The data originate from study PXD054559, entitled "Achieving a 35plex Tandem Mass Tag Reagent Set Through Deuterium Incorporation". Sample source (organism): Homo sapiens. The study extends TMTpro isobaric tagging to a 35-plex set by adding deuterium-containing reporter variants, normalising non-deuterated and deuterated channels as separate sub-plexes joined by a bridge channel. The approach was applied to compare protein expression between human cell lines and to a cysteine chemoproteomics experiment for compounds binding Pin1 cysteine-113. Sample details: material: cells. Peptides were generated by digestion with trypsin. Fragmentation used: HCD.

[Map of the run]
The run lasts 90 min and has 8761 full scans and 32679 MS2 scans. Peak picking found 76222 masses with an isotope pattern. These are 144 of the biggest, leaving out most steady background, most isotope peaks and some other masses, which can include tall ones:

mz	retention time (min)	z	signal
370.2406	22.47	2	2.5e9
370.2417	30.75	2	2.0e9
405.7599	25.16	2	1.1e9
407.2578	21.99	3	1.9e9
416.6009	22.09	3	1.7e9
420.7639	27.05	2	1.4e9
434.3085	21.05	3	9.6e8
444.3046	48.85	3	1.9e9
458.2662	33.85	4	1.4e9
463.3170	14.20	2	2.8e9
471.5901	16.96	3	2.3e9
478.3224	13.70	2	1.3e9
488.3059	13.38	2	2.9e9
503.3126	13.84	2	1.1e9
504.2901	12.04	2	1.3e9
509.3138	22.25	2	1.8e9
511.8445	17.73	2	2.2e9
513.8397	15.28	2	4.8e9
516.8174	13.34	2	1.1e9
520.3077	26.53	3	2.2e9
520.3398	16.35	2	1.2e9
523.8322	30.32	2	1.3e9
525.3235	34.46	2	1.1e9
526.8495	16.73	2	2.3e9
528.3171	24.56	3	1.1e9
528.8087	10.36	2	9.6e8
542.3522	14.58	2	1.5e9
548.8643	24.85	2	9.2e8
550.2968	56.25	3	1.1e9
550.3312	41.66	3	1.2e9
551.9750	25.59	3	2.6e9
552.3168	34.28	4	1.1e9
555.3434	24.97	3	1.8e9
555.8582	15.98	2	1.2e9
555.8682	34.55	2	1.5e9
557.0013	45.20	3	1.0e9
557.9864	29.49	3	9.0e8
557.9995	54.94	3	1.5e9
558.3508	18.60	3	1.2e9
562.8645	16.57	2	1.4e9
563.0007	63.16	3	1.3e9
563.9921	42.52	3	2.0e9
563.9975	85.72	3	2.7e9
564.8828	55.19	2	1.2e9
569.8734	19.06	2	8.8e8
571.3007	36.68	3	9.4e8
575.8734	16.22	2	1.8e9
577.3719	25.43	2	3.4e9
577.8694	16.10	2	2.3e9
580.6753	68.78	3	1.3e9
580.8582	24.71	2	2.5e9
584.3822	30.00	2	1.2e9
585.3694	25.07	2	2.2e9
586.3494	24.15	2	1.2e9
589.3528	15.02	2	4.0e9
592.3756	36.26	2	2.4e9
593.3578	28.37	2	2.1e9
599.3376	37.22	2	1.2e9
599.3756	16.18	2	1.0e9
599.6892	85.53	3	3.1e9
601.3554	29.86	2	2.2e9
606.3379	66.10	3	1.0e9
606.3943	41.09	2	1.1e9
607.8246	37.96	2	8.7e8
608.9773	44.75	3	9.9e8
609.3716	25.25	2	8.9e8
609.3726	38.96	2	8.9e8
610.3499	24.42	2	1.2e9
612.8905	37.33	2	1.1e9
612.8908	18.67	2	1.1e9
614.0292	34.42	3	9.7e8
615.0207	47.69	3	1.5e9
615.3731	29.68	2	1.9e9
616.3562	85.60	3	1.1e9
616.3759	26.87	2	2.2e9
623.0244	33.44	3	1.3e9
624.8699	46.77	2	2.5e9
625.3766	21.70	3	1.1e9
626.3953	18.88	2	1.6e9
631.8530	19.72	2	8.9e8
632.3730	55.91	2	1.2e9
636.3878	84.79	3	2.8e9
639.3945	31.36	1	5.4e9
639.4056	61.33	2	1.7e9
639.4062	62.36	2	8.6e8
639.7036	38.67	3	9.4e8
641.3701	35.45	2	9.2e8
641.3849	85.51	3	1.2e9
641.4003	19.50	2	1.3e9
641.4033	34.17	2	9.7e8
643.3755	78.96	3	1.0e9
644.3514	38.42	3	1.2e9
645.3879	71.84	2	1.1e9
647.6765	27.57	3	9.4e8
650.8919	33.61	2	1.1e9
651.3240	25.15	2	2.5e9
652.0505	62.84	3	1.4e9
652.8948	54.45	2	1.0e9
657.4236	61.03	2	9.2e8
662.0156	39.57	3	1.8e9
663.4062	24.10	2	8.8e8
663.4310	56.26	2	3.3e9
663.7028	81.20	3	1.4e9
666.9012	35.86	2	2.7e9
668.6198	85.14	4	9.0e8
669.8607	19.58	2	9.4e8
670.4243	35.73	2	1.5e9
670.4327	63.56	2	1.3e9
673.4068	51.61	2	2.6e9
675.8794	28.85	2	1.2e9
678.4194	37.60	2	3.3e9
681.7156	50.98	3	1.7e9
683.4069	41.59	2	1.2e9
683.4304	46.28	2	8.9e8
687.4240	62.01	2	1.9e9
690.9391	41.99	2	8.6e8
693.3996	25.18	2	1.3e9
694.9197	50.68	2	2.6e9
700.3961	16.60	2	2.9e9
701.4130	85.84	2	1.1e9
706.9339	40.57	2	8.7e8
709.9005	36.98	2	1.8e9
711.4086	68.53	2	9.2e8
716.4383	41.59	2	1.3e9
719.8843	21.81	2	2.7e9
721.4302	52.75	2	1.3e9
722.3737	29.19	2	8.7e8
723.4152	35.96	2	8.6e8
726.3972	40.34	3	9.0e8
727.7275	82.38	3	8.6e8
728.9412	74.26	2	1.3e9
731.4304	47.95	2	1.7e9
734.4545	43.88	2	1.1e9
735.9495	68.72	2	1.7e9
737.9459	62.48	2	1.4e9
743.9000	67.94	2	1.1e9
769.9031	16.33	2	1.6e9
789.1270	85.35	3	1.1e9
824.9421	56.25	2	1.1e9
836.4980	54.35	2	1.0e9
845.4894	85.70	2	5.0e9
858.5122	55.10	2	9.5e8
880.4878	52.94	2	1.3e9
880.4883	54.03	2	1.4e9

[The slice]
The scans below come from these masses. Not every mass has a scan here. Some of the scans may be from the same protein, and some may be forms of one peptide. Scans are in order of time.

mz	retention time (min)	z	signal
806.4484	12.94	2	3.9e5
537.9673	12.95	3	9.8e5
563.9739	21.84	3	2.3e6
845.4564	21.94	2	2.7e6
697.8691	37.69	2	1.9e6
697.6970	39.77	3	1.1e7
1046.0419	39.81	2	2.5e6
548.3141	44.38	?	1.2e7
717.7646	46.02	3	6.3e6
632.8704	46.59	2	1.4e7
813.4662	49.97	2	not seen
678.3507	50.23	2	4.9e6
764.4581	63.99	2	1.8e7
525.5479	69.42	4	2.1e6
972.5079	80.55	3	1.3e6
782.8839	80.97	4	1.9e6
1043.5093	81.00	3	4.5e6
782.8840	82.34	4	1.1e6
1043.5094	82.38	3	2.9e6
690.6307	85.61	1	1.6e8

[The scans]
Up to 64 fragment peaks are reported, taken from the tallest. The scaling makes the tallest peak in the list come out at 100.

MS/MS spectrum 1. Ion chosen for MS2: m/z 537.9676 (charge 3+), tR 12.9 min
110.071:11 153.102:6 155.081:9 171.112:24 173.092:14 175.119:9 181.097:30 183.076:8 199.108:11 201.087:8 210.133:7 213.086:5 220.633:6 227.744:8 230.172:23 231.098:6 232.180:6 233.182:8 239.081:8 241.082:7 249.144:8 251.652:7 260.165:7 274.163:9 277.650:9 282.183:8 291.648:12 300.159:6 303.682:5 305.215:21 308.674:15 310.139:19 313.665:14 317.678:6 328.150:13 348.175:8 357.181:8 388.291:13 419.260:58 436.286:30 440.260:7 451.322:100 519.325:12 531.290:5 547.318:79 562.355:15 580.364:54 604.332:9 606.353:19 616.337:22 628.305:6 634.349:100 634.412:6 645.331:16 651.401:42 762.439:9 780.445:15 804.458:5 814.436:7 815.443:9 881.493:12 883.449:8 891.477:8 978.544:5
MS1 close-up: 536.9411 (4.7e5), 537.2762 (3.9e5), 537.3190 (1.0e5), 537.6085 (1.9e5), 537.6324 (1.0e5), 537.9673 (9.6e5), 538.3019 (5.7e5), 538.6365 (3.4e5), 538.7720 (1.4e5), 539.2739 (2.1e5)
Peptide call: (+304.21)-NQSPTEAEK(+304.21)
Estimated confidence: almost certain
Could also be: -
Protein: Nuclear pore complex protein Nup88 (NUP88, Q99567)
Annotated peaks:
110.071 11 none
153.102 6 none
155.081 9 none
171.112 24 int PT-CO
173.092 14 int EA-CO
175.119 9 none
181.097 30 int PT-H2O
183.076 8 int EA-H2O
199.108 11 int PT
201.087 8 int EA
210.133 7 none
213.086 5 int TE-H2O
220.633 6 none
227.744 8 none
230.172 23 none
231.098 6 int TE
232.180 6 none
233.182 8 none
239.081 8 none
241.082 7 none
249.144 8 none
251.652 7 none
260.165 7 none
274.163 9 none
277.650 9 none
282.183 8 none
291.648 12 none
300.159 6 none
303.682 5 none
305.215 21 intact tag
308.674 15 none
310.139 19 int PTE-H2O
313.665 14 none
317.678 6 none
328.150 13 int PTE
348.175 8 none
357.181 8 none
388.291 13 none
419.260 58 b1
436.286 30 none
440.260 7 none
451.322 100 y1
519.325 12 a2
531.290 5 none
547.318 79 b2
562.355 15 y2-H2O
580.364 54 y2
604.332 9 none
606.353 19 a3
616.337 22 b3-H2O
628.305 6 none
634.349 100 b3
634.412 6 none
645.331 16 none
651.401 42 y3
762.439 9 y4-H2O
780.445 15 y4
804.458 5 none
814.436 7 b5-H2O
815.443 9 none
881.493 12 y5
883.449 8 none
891.477 8 none
978.544 5 y6

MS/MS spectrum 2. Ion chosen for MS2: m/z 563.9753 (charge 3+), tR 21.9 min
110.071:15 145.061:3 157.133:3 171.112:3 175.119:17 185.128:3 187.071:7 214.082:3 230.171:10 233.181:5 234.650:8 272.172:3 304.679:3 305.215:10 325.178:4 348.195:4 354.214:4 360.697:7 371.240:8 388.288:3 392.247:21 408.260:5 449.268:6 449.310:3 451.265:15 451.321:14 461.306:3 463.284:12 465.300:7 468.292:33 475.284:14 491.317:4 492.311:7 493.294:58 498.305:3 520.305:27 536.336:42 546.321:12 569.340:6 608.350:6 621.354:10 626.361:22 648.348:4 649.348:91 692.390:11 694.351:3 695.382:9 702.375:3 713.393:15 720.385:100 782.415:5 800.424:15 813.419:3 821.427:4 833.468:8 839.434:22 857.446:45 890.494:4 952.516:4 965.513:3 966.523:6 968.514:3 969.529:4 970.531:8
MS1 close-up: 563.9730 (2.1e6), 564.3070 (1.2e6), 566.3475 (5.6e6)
Peptide call: (+304.21)-SAGEALGSSGTPPVR
Estimated confidence: almost certain
Could also be: -
Protein: Myocardin-related transcription factor A (MRTFA, Q969V6)
Annotated peaks:
110.071 15 none
145.061 3 int GS
157.133 3 int AL-CO
171.112 3 int LG
175.119 17 y1
185.128 3 int AL
187.071 7 int GE
214.082 3 none
230.171 10 none
233.181 5 none
234.650 8 y4++
272.172 3 none
304.679 3 y6-H2O++
305.215 10 intact tag
325.178 4 none
348.195 4 y7-H2O++
354.214 4 y3-NH3
360.697 7 none
371.240 8 y3
388.288 3 none
392.247 21 b1
408.260 5 none
449.268 6 none
449.310 3 none
451.265 15 y4-NH3
451.321 14 none
461.306 3 none
463.284 12 b2
465.300 7 none
468.292 33 y4
475.284 14 none
491.317 4 none
492.311 7 a3
493.294 58 none
498.305 3 none
520.305 27 b3
536.336 42 none
546.321 12 none
569.340 6 y5
608.350 6 y6-H2O
621.354 10 a4
626.361 22 y6
648.348 4 none
649.348 91 b4
692.390 11 a5
694.351 3 none
695.382 9 y7-H2O
702.375 3 b5-H2O
713.393 15 y7
720.385 100 b5
782.415 5 y8-H2O
800.424 15 y8
813.419 3 none
821.427 4 none
833.468 8 b6
839.434 22 y9-H2O
857.446 45 y9
890.494 4 b7
952.516 4 y10-H2O
965.513 3 none
966.523 6 none
968.514 3 none
969.529 4 none
970.531 8 y10

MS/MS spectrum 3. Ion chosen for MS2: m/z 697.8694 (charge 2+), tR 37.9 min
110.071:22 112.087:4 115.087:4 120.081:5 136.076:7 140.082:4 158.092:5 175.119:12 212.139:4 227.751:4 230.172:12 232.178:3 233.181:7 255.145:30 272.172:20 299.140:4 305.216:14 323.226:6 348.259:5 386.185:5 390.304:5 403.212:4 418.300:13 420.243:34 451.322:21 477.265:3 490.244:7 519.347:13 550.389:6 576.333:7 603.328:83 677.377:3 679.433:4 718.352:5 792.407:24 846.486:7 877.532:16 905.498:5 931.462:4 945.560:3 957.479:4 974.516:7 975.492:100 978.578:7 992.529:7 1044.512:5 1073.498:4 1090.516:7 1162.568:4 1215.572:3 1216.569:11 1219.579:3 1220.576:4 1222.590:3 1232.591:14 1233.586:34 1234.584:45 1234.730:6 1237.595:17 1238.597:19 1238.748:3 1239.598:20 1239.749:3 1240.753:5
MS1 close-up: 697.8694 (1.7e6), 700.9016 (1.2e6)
Peptide call: (+304.21)-N(+0.98)GVTDLSMPR
Estimated confidence: almost certain
Could also be: -
Protein: ADP-ribose glycohydrolase OARD1 (OARD1, Q9Y530)
Annotated peaks:
110.071 22 none
112.087 4 imm(R-NH3)
115.087 4 none
120.081 5 none
136.076 7 none
140.082 4 none
158.092 5 y1-NH3
175.119 12 y1
212.139 4 none
227.751 4 none
230.172 12 none
232.178 3 none
233.181 7 none
255.145 30 y2-NH3
272.172 20 y2
299.140 4 none
305.216 14 intact tag
323.226 6 none
348.259 5 none
386.185 5 y3-NH3
390.304 5 none
403.212 4 y3
418.300 13 none
420.243 34 b1
451.322 21 none
477.265 3 b2
490.244 7 y4
519.347 13 none
550.389 6 none
576.333 7 b3
603.328 83 y5
677.377 3 b4
679.433 4 none
718.352 5 y6
792.407 24 b5
846.486 7 none
877.532 16 none
905.498 5 b6
931.462 4 none
945.560 3 none
957.479 4 y9-H2O
974.516 7 b7-H2O
975.492 100 y9
978.578 7 none
992.529 7 b7
1044.512 5 none
1073.498 4 none
1090.516 7 none
1162.568 4 none
1215.572 3 none
1216.569 11 none
1219.579 3 none
1220.576 4 none
1222.590 3 none
1232.591 14 none
1233.586 34 none
1234.584 45 none
1234.730 6 none
1237.595 17 none
1238.597 19 none
1238.748 3 none
1239.598 20 none
1239.749 3 none
1240.753 5 none

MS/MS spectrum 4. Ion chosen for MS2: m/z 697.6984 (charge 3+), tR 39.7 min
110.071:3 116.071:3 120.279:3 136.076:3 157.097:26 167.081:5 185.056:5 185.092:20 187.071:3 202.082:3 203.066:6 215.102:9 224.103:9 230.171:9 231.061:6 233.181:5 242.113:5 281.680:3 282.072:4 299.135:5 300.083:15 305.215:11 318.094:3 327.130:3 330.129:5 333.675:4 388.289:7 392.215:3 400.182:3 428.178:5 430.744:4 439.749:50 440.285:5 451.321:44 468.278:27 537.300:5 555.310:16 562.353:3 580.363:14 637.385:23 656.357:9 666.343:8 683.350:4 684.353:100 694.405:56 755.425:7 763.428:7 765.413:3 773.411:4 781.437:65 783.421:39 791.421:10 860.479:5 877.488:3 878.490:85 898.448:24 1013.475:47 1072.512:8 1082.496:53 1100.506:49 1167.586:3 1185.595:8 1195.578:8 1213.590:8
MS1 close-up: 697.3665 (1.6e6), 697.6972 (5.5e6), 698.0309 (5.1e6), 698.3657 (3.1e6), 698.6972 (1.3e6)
Peptide call: (+304.21)-YSEVDDSLPSGGEK(+304.21)
Estimated confidence: almost certain
Could also be: -
Protein: CTD small phosphatase-like protein 2 (CTDSPL2, Q05D32)
Annotated peaks:
110.071 3 none
116.071 3 none
120.279 3 none
136.076 3 imm(Y)
157.097 26 int PS-CO
167.081 5 int PS-H2O
185.056 5 int DS-H2O
185.092 20 int PS
187.071 3 int GE
202.082 3 int SGG
203.066 6 int DS
215.102 9 int VD
224.103 9 int PSG-H2O
230.171 9 none
231.061 6 int DD
233.181 5 none
242.113 5 int PSG
281.680 3 y2-H2O++
282.072 4 none
299.135 5 int PSGG
300.083 15 int DDS-H2O
305.215 11 intact tag
318.094 3 int DDS
327.130 3 none
330.129 5 int VDD
333.675 4 none
388.289 7 none
392.215 3 none
400.182 3 none
428.178 5 int PSGGE
430.744 4 y6-H2O++
439.749 50 y6++
440.285 5 a1
451.321 44 y1
468.278 27 b1
537.300 5 b2-H2O
555.310 16 b2
562.353 3 y2-H2O
580.363 14 y2
637.385 23 y3
656.357 9 a3
666.343 8 b3-H2O
683.350 4 none
684.353 100 b3
694.405 56 y4
755.425 7 a4
763.428 7 y5-H2O
765.413 3 b4-H2O
773.411 4 none
781.437 65 y5
783.421 39 b4
791.421 10 none
860.479 5 y6-H2O
877.488 3 none
878.490 85 y6
898.448 24 b5
1013.475 47 b6
1072.512 8 a7
1082.496 53 b7-H2O
1100.506 49 b7
1167.586 3 none
1185.595 8 a8
1195.578 8 b8-H2O
1213.590 8 b8

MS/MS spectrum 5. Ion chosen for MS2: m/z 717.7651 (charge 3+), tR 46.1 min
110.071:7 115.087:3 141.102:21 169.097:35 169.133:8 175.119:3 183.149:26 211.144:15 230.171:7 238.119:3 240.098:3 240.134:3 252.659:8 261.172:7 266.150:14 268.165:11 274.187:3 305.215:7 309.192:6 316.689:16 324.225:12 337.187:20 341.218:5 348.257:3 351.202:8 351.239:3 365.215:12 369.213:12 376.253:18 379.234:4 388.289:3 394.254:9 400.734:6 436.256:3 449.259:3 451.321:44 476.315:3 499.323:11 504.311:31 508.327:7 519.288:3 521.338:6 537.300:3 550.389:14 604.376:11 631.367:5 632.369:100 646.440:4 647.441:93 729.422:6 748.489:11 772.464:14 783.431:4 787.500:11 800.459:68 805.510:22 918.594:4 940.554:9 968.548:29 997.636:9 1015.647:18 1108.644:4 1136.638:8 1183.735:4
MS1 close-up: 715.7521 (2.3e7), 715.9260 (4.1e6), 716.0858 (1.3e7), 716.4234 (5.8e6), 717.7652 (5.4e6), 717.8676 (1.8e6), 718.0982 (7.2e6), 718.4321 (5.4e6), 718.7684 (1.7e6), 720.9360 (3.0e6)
Peptide call: (+304.21)-AQQPAPAPAPLGTPVK(+304.21)
Estimated confidence: almost certain
Could also be: -
Protein: Myocardin-related transcription factor A (MRTFA, Q969V6)
Annotated peaks:
110.071 7 none
115.087 3 none
141.102 21 int PA-CO
169.097 35 int PA
169.133 8 none
175.119 3 none
183.149 26 int PL-CO
211.144 15 int PL
230.171 7 none
238.119 3 none
240.098 3 none
240.134 3 int APA
252.659 8 none
261.172 7 none
266.150 14 int PAP
268.165 11 int PLG
274.187 3 none
305.215 7 intact tag
309.192 6 none
316.689 16 none
324.225 12 y3++
337.187 20 int PAPA
341.218 5 none
348.257 3 a1
351.202 8 none
351.239 3 none
365.215 12 none
369.213 12 int PLGT
376.253 18 b1
379.234 4 int PAPL
388.289 3 none
394.254 9 y5-H2O++
400.734 6 none
436.256 3 int PAPLG
449.259 3 none
451.321 44 y1
476.315 3 a2
499.323 11 y7-H2O++
504.311 31 b2
508.327 7 y7++
519.288 3 none
521.338 6 none
537.300 3 int PAPLGT
550.389 14 y2
604.376 11 a3
631.367 5 none
632.369 100 b3
646.440 4 none
647.441 93 y3
729.422 6 b4
748.489 11 y4
772.464 14 a5
783.431 4 b5-NH3
787.500 11 y5-H2O
800.459 68 b5
805.510 22 y5
918.594 4 y6
940.554 9 a7
968.548 29 b7
997.636 9 y7-H2O
1015.647 18 y7
1108.644 4 a9
1136.638 8 b9
1183.735 4 y9

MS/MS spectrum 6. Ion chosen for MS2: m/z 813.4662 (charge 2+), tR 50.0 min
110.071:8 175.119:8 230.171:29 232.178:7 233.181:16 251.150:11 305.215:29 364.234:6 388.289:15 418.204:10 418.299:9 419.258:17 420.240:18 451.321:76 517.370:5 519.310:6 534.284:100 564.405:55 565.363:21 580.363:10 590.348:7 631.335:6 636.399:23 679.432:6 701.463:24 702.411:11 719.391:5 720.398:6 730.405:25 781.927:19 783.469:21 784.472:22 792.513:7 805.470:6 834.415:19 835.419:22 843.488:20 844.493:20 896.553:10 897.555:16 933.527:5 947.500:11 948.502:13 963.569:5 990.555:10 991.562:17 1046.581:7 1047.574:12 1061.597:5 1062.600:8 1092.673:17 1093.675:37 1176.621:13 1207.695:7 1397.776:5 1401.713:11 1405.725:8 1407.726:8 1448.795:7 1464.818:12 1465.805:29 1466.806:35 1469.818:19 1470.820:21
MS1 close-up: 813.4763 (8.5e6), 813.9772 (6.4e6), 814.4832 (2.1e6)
Peptide call: (+304.21)-DVAEDLVEK(+304.21)
Estimated confidence: almost certain
Could also be: -
Protein: Glia maturation factor beta (GMFB, P60983)
Annotated peaks:
110.071 8 none
175.119 8 none
230.171 29 none
232.178 7 none
233.181 16 none
251.150 11 none
305.215 29 intact tag
364.234 6 none
388.289 15 none
418.204 10 none
418.299 9 none
419.258 17 none
420.240 18 b1
451.321 76 y1
517.370 5 none
519.310 6 b2
534.284 100 none
564.405 55 none
565.363 21 none
580.363 10 y2
590.348 7 b3
631.335 6 none
636.399 23 none
679.432 6 y3
701.463 24 none
702.411 11 none
719.391 5 b4
720.398 6 none
730.405 25 none
781.927 19 none
783.469 21 none
784.472 22 none
792.513 7 y4
805.470 6 none
834.415 19 b5
835.419 22 none
843.488 20 none
844.493 20 none
896.553 10 none
897.555 16 none
933.527 5 none
947.500 11 b6
948.502 13 b6 iso1
963.569 5 none
990.555 10 none
991.562 17 none
1046.581 7 none
1047.574 12 none
1061.597 5 none
1062.600 8 none
1092.673 17 none
1093.675 37 none
1176.621 13 none
1207.695 7 none
1397.776 5 none
1401.713 11 none
1405.725 8 none
1407.726 8 none
1448.795 7 none
1464.818 12 none
1465.805 29 none
1466.806 35 none
1469.818 19 none
1470.820 21 none

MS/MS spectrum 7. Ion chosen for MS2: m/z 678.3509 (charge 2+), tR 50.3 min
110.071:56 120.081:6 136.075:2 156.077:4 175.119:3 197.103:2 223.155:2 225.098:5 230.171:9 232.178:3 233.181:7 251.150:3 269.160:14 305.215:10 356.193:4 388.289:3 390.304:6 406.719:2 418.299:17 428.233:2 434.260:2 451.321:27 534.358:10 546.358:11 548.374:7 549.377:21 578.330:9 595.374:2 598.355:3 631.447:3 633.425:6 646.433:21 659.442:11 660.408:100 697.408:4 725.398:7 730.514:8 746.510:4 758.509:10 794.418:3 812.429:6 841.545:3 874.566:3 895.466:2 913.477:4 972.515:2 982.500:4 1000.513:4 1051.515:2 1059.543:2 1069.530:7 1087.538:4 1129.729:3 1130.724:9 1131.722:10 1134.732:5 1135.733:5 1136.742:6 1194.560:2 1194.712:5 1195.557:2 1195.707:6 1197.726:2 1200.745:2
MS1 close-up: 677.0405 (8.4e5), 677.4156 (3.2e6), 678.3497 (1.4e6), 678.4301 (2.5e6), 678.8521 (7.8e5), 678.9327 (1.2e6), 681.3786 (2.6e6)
Peptide call: (+304.21)-LC(+57.02)FSTSSHL
Estimated confidence: almost certain
Could also be: -
Protein: Heterogeneous nuclear ribonucleoprotein L-like (HNRNPLL, Q8WVV9)
Annotated peaks:
110.071 56 imm(H)
120.081 6 imm(F)
136.075 2 none
156.077 4 none
175.119 3 none
197.103 2 none
223.155 2 none
225.098 5 none
230.171 9 none
232.178 3 none
233.181 7 none
251.150 3 y2-H2O
269.160 14 y2
305.215 10 intact tag
356.193 4 y3
388.289 3 none
390.304 6 a1
406.719 2 none
418.299 17 b1
428.233 2 none
434.260 2 none
451.321 27 none
534.358 10 none
546.358 11 none
548.374 7 none
549.377 21 none
578.330 9 b2
595.374 2 none
598.355 3 none
631.447 3 none
633.425 6 none
646.433 21 none
659.442 11 none
660.408 100 none
697.408 4 a3
725.398 7 b3
730.514 8 none
746.510 4 none
758.509 10 none
794.418 3 b4-H2O
812.429 6 b4
841.545 3 none
874.566 3 none
895.466 2 b5-H2O
913.477 4 b5
972.515 2 a6
982.500 4 b6-H2O
1000.513 4 b6
1051.515 2 none
1059.543 2 a7
1069.530 7 b7-H2O
1087.538 4 b7
1129.729 3 none
1130.724 9 none
1131.722 10 none
1134.732 5 none
1135.733 5 none
1136.742 6 none
1194.560 2 none
1194.712 5 none
1195.557 2 none
1195.707 6 none
1197.726 2 none
1200.745 2 none

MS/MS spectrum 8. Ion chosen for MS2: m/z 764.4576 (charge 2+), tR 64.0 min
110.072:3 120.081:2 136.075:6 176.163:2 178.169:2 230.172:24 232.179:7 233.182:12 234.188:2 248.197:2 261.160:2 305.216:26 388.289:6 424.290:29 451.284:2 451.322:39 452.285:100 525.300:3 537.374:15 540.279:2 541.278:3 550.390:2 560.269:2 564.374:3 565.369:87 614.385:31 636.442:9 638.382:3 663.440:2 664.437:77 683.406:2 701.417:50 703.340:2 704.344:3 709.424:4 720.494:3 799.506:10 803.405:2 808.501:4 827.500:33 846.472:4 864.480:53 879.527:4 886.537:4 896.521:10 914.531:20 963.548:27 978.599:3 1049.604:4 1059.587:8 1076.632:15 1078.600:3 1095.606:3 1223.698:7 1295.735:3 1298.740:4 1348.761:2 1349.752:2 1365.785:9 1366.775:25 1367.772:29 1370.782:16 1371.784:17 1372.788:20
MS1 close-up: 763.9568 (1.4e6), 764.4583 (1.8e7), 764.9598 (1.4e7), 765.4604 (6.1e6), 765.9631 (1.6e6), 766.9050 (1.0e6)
Peptide call: (+304.21)-FIVYSYK(+304.21)
Estimated confidence: almost certain
Could also be: -
Protein: Glia maturation factor beta (GMFB, P60983)
Annotated peaks:
110.072 3 none
120.081 2 imm(F)
136.075 6 imm(Y)
176.163 2 none
178.169 2 none
230.172 24 none
232.179 7 none
233.182 12 none
234.188 2 none
248.197 2 none
261.160 2 none
305.216 26 intact tag
388.289 6 none
424.290 29 a1
451.284 2 none
451.322 39 y1
452.285 100 b1
525.300 3 none
537.374 15 a2
540.279 2 none
541.278 3 none
550.390 2 none
560.269 2 none
564.374 3 none
565.369 87 b2
614.385 31 y2
636.442 9 a3
638.382 3 none
663.440 2 none
664.437 77 b3
683.406 2 y3-H2O
701.417 50 y3
703.340 2 none
704.344 3 none
709.424 4 none
720.494 3 none
799.506 10 a4
803.405 2 none
808.501 4 none
827.500 33 b4
846.472 4 y4-H2O
864.480 53 y4
879.527 4 none
886.537 4 a5
896.521 10 b5-H2O
914.531 20 b5
963.548 27 y5
978.599 3 none
1049.604 4 none
1059.587 8 b6-H2O
1076.632 15 y6
1078.600 3 none
1095.606 3 none
1223.698 7 none
1295.735 3 none
1298.740 4 none
1348.761 2 none
1349.752 2 none
1365.785 9 none
1366.775 25 none
1367.772 29 none
1370.782 16 none
1371.784 17 none
1372.788 20 none

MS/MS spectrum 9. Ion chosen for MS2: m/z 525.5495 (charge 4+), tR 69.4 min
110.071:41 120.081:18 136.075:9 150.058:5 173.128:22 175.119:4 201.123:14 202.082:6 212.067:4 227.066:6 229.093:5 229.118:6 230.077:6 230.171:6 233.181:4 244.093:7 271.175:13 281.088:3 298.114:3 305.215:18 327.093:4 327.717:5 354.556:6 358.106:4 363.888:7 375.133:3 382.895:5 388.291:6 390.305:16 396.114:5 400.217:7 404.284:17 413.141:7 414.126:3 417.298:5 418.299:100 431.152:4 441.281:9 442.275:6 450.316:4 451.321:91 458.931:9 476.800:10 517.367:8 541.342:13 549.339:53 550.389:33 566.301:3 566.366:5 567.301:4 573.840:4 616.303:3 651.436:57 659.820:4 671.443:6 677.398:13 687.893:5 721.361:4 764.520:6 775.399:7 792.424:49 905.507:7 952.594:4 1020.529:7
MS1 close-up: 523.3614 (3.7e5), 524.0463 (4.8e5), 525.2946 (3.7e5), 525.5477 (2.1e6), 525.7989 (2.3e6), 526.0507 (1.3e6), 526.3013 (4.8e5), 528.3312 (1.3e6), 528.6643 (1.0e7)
Peptide call: (+304.21)-LMQDLDNNSITVK(+304.21)
Estimated confidence: almost certain
Could also be: -
Protein: Pericentriolar material 1 protein (PCM1, Q15154)
Annotated peaks:
110.071 41 none
120.081 18 none
136.075 9 none
150.058 5 none
173.128 22 int SI-CO
175.119 4 none
201.123 14 int SI
202.082 6 int NS
212.067 4 none
227.066 6 none
229.093 5 int NN
229.118 6 int DL
230.077 6 int DN
230.171 6 none
233.181 4 none
244.093 7 int QD
271.175 13 none
281.088 3 none
298.114 3 none
305.215 18 intact tag
327.093 4 none
327.717 5 none
354.556 6 none
358.106 4 none
363.888 7 none
375.133 3 int MQD
382.895 5 none
388.291 6 none
390.305 16 a1
396.114 5 none
400.217 7 none
404.284 17 none
413.141 7 none
414.126 3 none
417.298 5 none
418.299 100 b1
431.152 4 int DNNS
441.281 9 none
442.275 6 none
450.316 4 none
451.321 91 y1
458.931 9 none
476.800 10 none
517.367 8 none
541.342 13 none
549.339 53 b2
550.389 33 y2
566.301 3 none
566.366 5 none
567.301 4 none
573.840 4 none
616.303 3 none
651.436 57 y3
659.820 4 none
671.443 6 none
677.398 13 b3
687.893 5 none
721.361 4 none
764.520 6 y4
775.399 7 b4-NH3
792.424 49 b4
905.507 7 b5
952.594 4 none
1020.529 7 b6

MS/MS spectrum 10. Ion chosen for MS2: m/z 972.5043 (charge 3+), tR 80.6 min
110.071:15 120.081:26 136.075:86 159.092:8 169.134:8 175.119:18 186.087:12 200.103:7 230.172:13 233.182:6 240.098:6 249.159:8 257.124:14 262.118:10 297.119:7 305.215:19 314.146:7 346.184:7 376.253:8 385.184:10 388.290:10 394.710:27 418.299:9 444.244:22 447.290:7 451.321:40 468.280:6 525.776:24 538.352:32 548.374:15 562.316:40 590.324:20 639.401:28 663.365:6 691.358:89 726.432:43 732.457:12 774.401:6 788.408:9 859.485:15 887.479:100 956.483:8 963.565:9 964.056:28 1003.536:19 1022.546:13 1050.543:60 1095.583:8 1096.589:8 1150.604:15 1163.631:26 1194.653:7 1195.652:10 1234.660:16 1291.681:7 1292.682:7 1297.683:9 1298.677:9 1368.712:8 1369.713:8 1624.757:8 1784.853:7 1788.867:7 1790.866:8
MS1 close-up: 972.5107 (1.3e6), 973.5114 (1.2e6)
Peptide call: (+304.21)-AADEPVYIAGQQAFFNYSTSK(+304.21)
Estimated confidence: almost certain
Could also be: -
Protein: Heterogeneous nuclear ribonucleoprotein L-like (HNRNPLL, Q8WVV9)
Annotated peaks:
110.071 15 none
120.081 26 imm(F)
136.075 86 imm(Y)
159.092 8 none
169.134 8 none
175.119 18 none
186.087 12 int GQ
200.103 7 int QA
230.172 13 none
233.182 6 none
240.098 6 none
249.159 8 none
257.124 14 int QQ
262.118 10 int FN
297.119 7 none
305.215 19 intact tag
314.146 7 int GQQ
346.184 7 none
376.253 8 b1
385.184 10 int AGQQ
388.290 10 none
394.710 27 none
418.299 9 none
444.244 22 none
447.290 7 b2
451.321 40 y1
468.280 6 none
525.776 24 none
538.352 32 y2
548.374 15 none
562.316 40 b3
590.324 20 none
639.401 28 y3
663.365 6 a4
691.358 89 b4
726.432 43 y4
732.457 12 none
774.401 6 none
788.408 9 b5
859.485 15 a6
887.479 100 b6
956.483 8 none
963.565 9 none
964.056 28 none
1003.536 19 y6
1022.546 13 a7
1050.543 60 b7
1095.583 8 none
1096.589 8 none
1150.604 15 y7
1163.631 26 b8
1194.653 7 none
1195.652 10 none
1234.660 16 b9
1291.681 7 b10
1292.682 7 b10 iso1
1297.683 9 y8
1298.677 9 y8 iso1
1368.712 8 y9
1369.713 8 y9 iso1
1624.757 8 none
1784.853 7 none
1788.867 7 none
1790.866 8 none

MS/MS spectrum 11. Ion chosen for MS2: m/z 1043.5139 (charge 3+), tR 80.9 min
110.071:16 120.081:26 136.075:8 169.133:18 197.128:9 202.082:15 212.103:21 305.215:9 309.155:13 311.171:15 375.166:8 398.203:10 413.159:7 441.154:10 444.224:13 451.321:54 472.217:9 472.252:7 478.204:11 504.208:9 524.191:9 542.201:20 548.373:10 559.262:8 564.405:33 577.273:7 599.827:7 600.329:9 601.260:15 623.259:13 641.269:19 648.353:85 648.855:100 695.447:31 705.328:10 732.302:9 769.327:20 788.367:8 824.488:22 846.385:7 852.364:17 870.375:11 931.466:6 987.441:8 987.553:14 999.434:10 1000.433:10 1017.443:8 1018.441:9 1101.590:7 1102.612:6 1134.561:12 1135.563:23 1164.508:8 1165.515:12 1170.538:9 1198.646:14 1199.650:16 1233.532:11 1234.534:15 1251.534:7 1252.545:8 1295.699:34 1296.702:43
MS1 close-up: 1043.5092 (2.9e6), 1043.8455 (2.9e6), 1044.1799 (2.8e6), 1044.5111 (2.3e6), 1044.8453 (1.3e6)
Peptide call: (+42.01)-M(+15.99)NHTVQTFFSPVNSGQPPNYEMLK(+304.21)
Estimated confidence: almost certain
Could also be: -
Protein: Interferon-induced transmembrane protein 3 (IFITM3, Q01628) (or a close relative)
Annotated peaks:
110.071 16 imm(H)
120.081 26 imm(F)
136.075 8 imm(Y)
169.133 18 int PV-CO
197.128 9 int PV
202.082 15 int NS
212.103 21 int PN
305.215 9 intact tag
309.155 13 int PPN
311.171 15 int PVN
375.166 8 int PNY
398.203 10 int SPVN
413.159 7 a3
441.154 10 b3
444.224 13 none
451.321 54 y1
472.217 9 int PPNY
472.252 7 none
478.204 11 b4-CH4SO
504.208 9 int PNYE
524.191 9 b4-H2O
542.201 20 b4
548.373 10 none
559.262 8 none
564.405 33 y2
577.273 7 b5-CH4SO
599.827 7 y7++
600.329 9 y7++ iso1
601.260 15 int PPNYE
623.259 13 b5-H2O
641.269 19 b5
648.353 85 y8++
648.855 100 y8++ iso1
695.447 31 y3
705.328 10 b6-CH4SO
732.302 9 int PPNYEM
769.327 20 b6
788.367 8 none
824.488 22 y4
846.385 7 none
852.364 17 b7-H2O
870.375 11 b7
931.466 6 none
987.441 8 none
987.553 14 y5
999.434 10 b8-H2O
1000.433 10 b8-H2O iso1
1017.443 8 b8
1018.441 9 b8 iso1
1101.590 7 y6
1102.612 6 none
1134.561 12 none
1135.563 23 none
1164.508 8 b9
1165.515 12 b9 iso1
1170.538 9 none
1198.646 14 y7
1199.650 16 y7 iso1
1233.532 11 b10-H2O
1234.534 15 b10-NH3
1251.534 7 b10
1252.545 8 b10 iso1
1295.699 34 y8
1296.702 43 y8 iso1

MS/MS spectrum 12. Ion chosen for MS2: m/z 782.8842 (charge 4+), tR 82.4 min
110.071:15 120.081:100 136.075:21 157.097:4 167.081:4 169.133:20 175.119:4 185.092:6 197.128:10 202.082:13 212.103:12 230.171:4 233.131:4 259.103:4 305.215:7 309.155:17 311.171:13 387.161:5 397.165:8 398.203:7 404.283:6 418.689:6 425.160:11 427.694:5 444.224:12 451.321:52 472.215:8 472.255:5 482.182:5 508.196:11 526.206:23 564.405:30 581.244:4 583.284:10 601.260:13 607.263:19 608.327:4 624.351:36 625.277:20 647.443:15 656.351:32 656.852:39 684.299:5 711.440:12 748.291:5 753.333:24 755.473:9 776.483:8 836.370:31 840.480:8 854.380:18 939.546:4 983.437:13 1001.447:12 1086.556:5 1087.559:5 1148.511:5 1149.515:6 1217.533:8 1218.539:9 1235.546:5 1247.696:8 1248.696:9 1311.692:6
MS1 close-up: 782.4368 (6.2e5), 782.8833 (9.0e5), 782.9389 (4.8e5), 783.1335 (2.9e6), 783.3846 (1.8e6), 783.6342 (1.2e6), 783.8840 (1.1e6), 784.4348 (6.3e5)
Peptide call: (+42.01)-MNHTVQTFFSPVNSGQPPNYEM(+15.99)LK(+304.21)
Estimated confidence: almost certain
Could also be: -
Protein: Interferon-induced transmembrane protein 3 (IFITM3, Q01628) (or a close relative)
Annotated peaks:
110.071 15 imm(H)
120.081 100 imm(F)
136.075 21 imm(Y)
157.097 4 int SP-CO
167.081 4 int SP-H2O
169.133 20 int PV-CO
175.119 4 none
185.092 6 int SP
197.128 10 int PV
202.082 13 int NS
212.103 12 int PN
230.171 4 none
233.131 4 none
259.103 4 int NSG
305.215 7 intact tag
309.155 17 int PPN
311.171 13 int PVN
387.161 5 int NSGQ
397.165 8 a3
398.203 7 int SPVN
404.283 6 none
418.689 6 b7-H2O++
425.160 11 b3
427.694 5 b7++
444.224 12 none
451.321 52 y1
472.215 8 int PPNY
472.255 5 none
482.182 5 none
508.196 11 b4-H2O
526.206 23 b4
564.405 30 y2
581.244 4 none
583.284 10 int PVNSGQ
601.260 13 int PPNYE
607.263 19 b5-H2O
608.327 4 none
624.351 36 y8-CH4SO++
625.277 20 b5
647.443 15 y3-CH4SO
656.351 32 y8++
656.852 39 y8++ iso1
684.299 5 none
711.440 12 y3
748.291 5 int PPNYEM(+15.99)
753.333 24 b6
755.473 9 none
776.483 8 y4-CH4SO
836.370 31 b7-H2O
840.480 8 y4
854.380 18 b7
939.546 4 y5-CH4SO
983.437 13 b8-H2O
1001.447 12 b8
1086.556 5 none
1087.559 5 none
1148.511 5 b9
1149.515 6 b9 iso1
1217.533 8 b10-H2O
1218.539 9 b10-H2O iso1
1235.546 5 b10
1247.696 8 y8-CH4SO
1248.696 9 y8-CH4SO iso1
1311.692 6 y8

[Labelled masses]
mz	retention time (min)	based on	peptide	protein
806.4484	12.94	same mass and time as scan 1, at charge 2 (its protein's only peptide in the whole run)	(+304.21)-NQSPTEAEK(+304.21)	NUP88 (rests on one peptide)
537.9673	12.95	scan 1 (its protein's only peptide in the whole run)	(+304.21)-NQSPTEAEK(+304.21)	NUP88 (rests on one peptide)
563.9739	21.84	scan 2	(+304.21)-SAGEALGSSGTPPVR	MRTFA
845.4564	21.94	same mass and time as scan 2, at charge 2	(+304.21)-SAGEALGSSGTPPVR	MRTFA
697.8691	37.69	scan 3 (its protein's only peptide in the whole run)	(+304.21)-N(+0.98)GVTDLSMPR	OARD1 (rests on one peptide)
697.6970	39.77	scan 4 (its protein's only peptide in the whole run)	(+304.21)-YSEVDDSLPSGGEK(+304.21)	CTDSPL2 (rests on one peptide)
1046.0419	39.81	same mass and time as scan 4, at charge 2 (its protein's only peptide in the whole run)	(+304.21)-YSEVDDSLPSGGEK(+304.21)	CTDSPL2 (rests on one peptide)
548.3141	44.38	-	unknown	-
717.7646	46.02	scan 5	(+304.21)-AQQPAPAPAPLGTPVK(+304.21)	MRTFA
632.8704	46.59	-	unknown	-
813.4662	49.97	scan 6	(+304.21)-DVAEDLVEK(+304.21)	GMFB
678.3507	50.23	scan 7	(+304.21)-LC(+57.02)FSTSSHL	HNRNPLL
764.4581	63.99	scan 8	(+304.21)-FIVYSYK(+304.21)	GMFB
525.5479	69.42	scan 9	(+304.21)-LMQDLDNNSITVK(+304.21)	PCM1
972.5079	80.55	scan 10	(+304.21)-AADEPVYIAGQQAFFNYSTSK(+304.21)	HNRNPLL
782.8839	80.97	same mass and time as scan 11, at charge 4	(+42.01)-M(+15.99)NHTVQTFFSPVNSGQPPNYEMLK(+304.21)	IFITM3 (or a close relative)
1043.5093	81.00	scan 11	(+42.01)-M(+15.99)NHTVQTFFSPVNSGQPPNYEMLK(+304.21)	IFITM3 (or a close relative)
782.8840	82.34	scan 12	(+42.01)-MNHTVQTFFSPVNSGQPPNYEM(+15.99)LK(+304.21)	IFITM3 (or a close relative)
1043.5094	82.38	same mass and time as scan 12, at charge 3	(+42.01)-MNHTVQTFFSPVNSGQPPNYEM(+15.99)LK(+304.21)	IFITM3 (or a close relative)
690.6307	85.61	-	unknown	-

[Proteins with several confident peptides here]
- Scans 2 and 5: 2 peptides of Myocardin-related transcription factor A (MRTFA, Q969V6). These scans cover residues 295-309 and 561-576 of its 931 residues.
- Scans 6 and 8: 2 peptides of Glia maturation factor beta (GMFB, P60983). These scans cover residues 9-17 and 68-74 of its 142 residues.
- Scans 7 and 10: 2 peptides of Heterogeneous nuclear ribonucleoprotein L-like (HNRNPLL, Q8WVV9). These scans cover residues 131-151 and 534-542 of its 542 residues.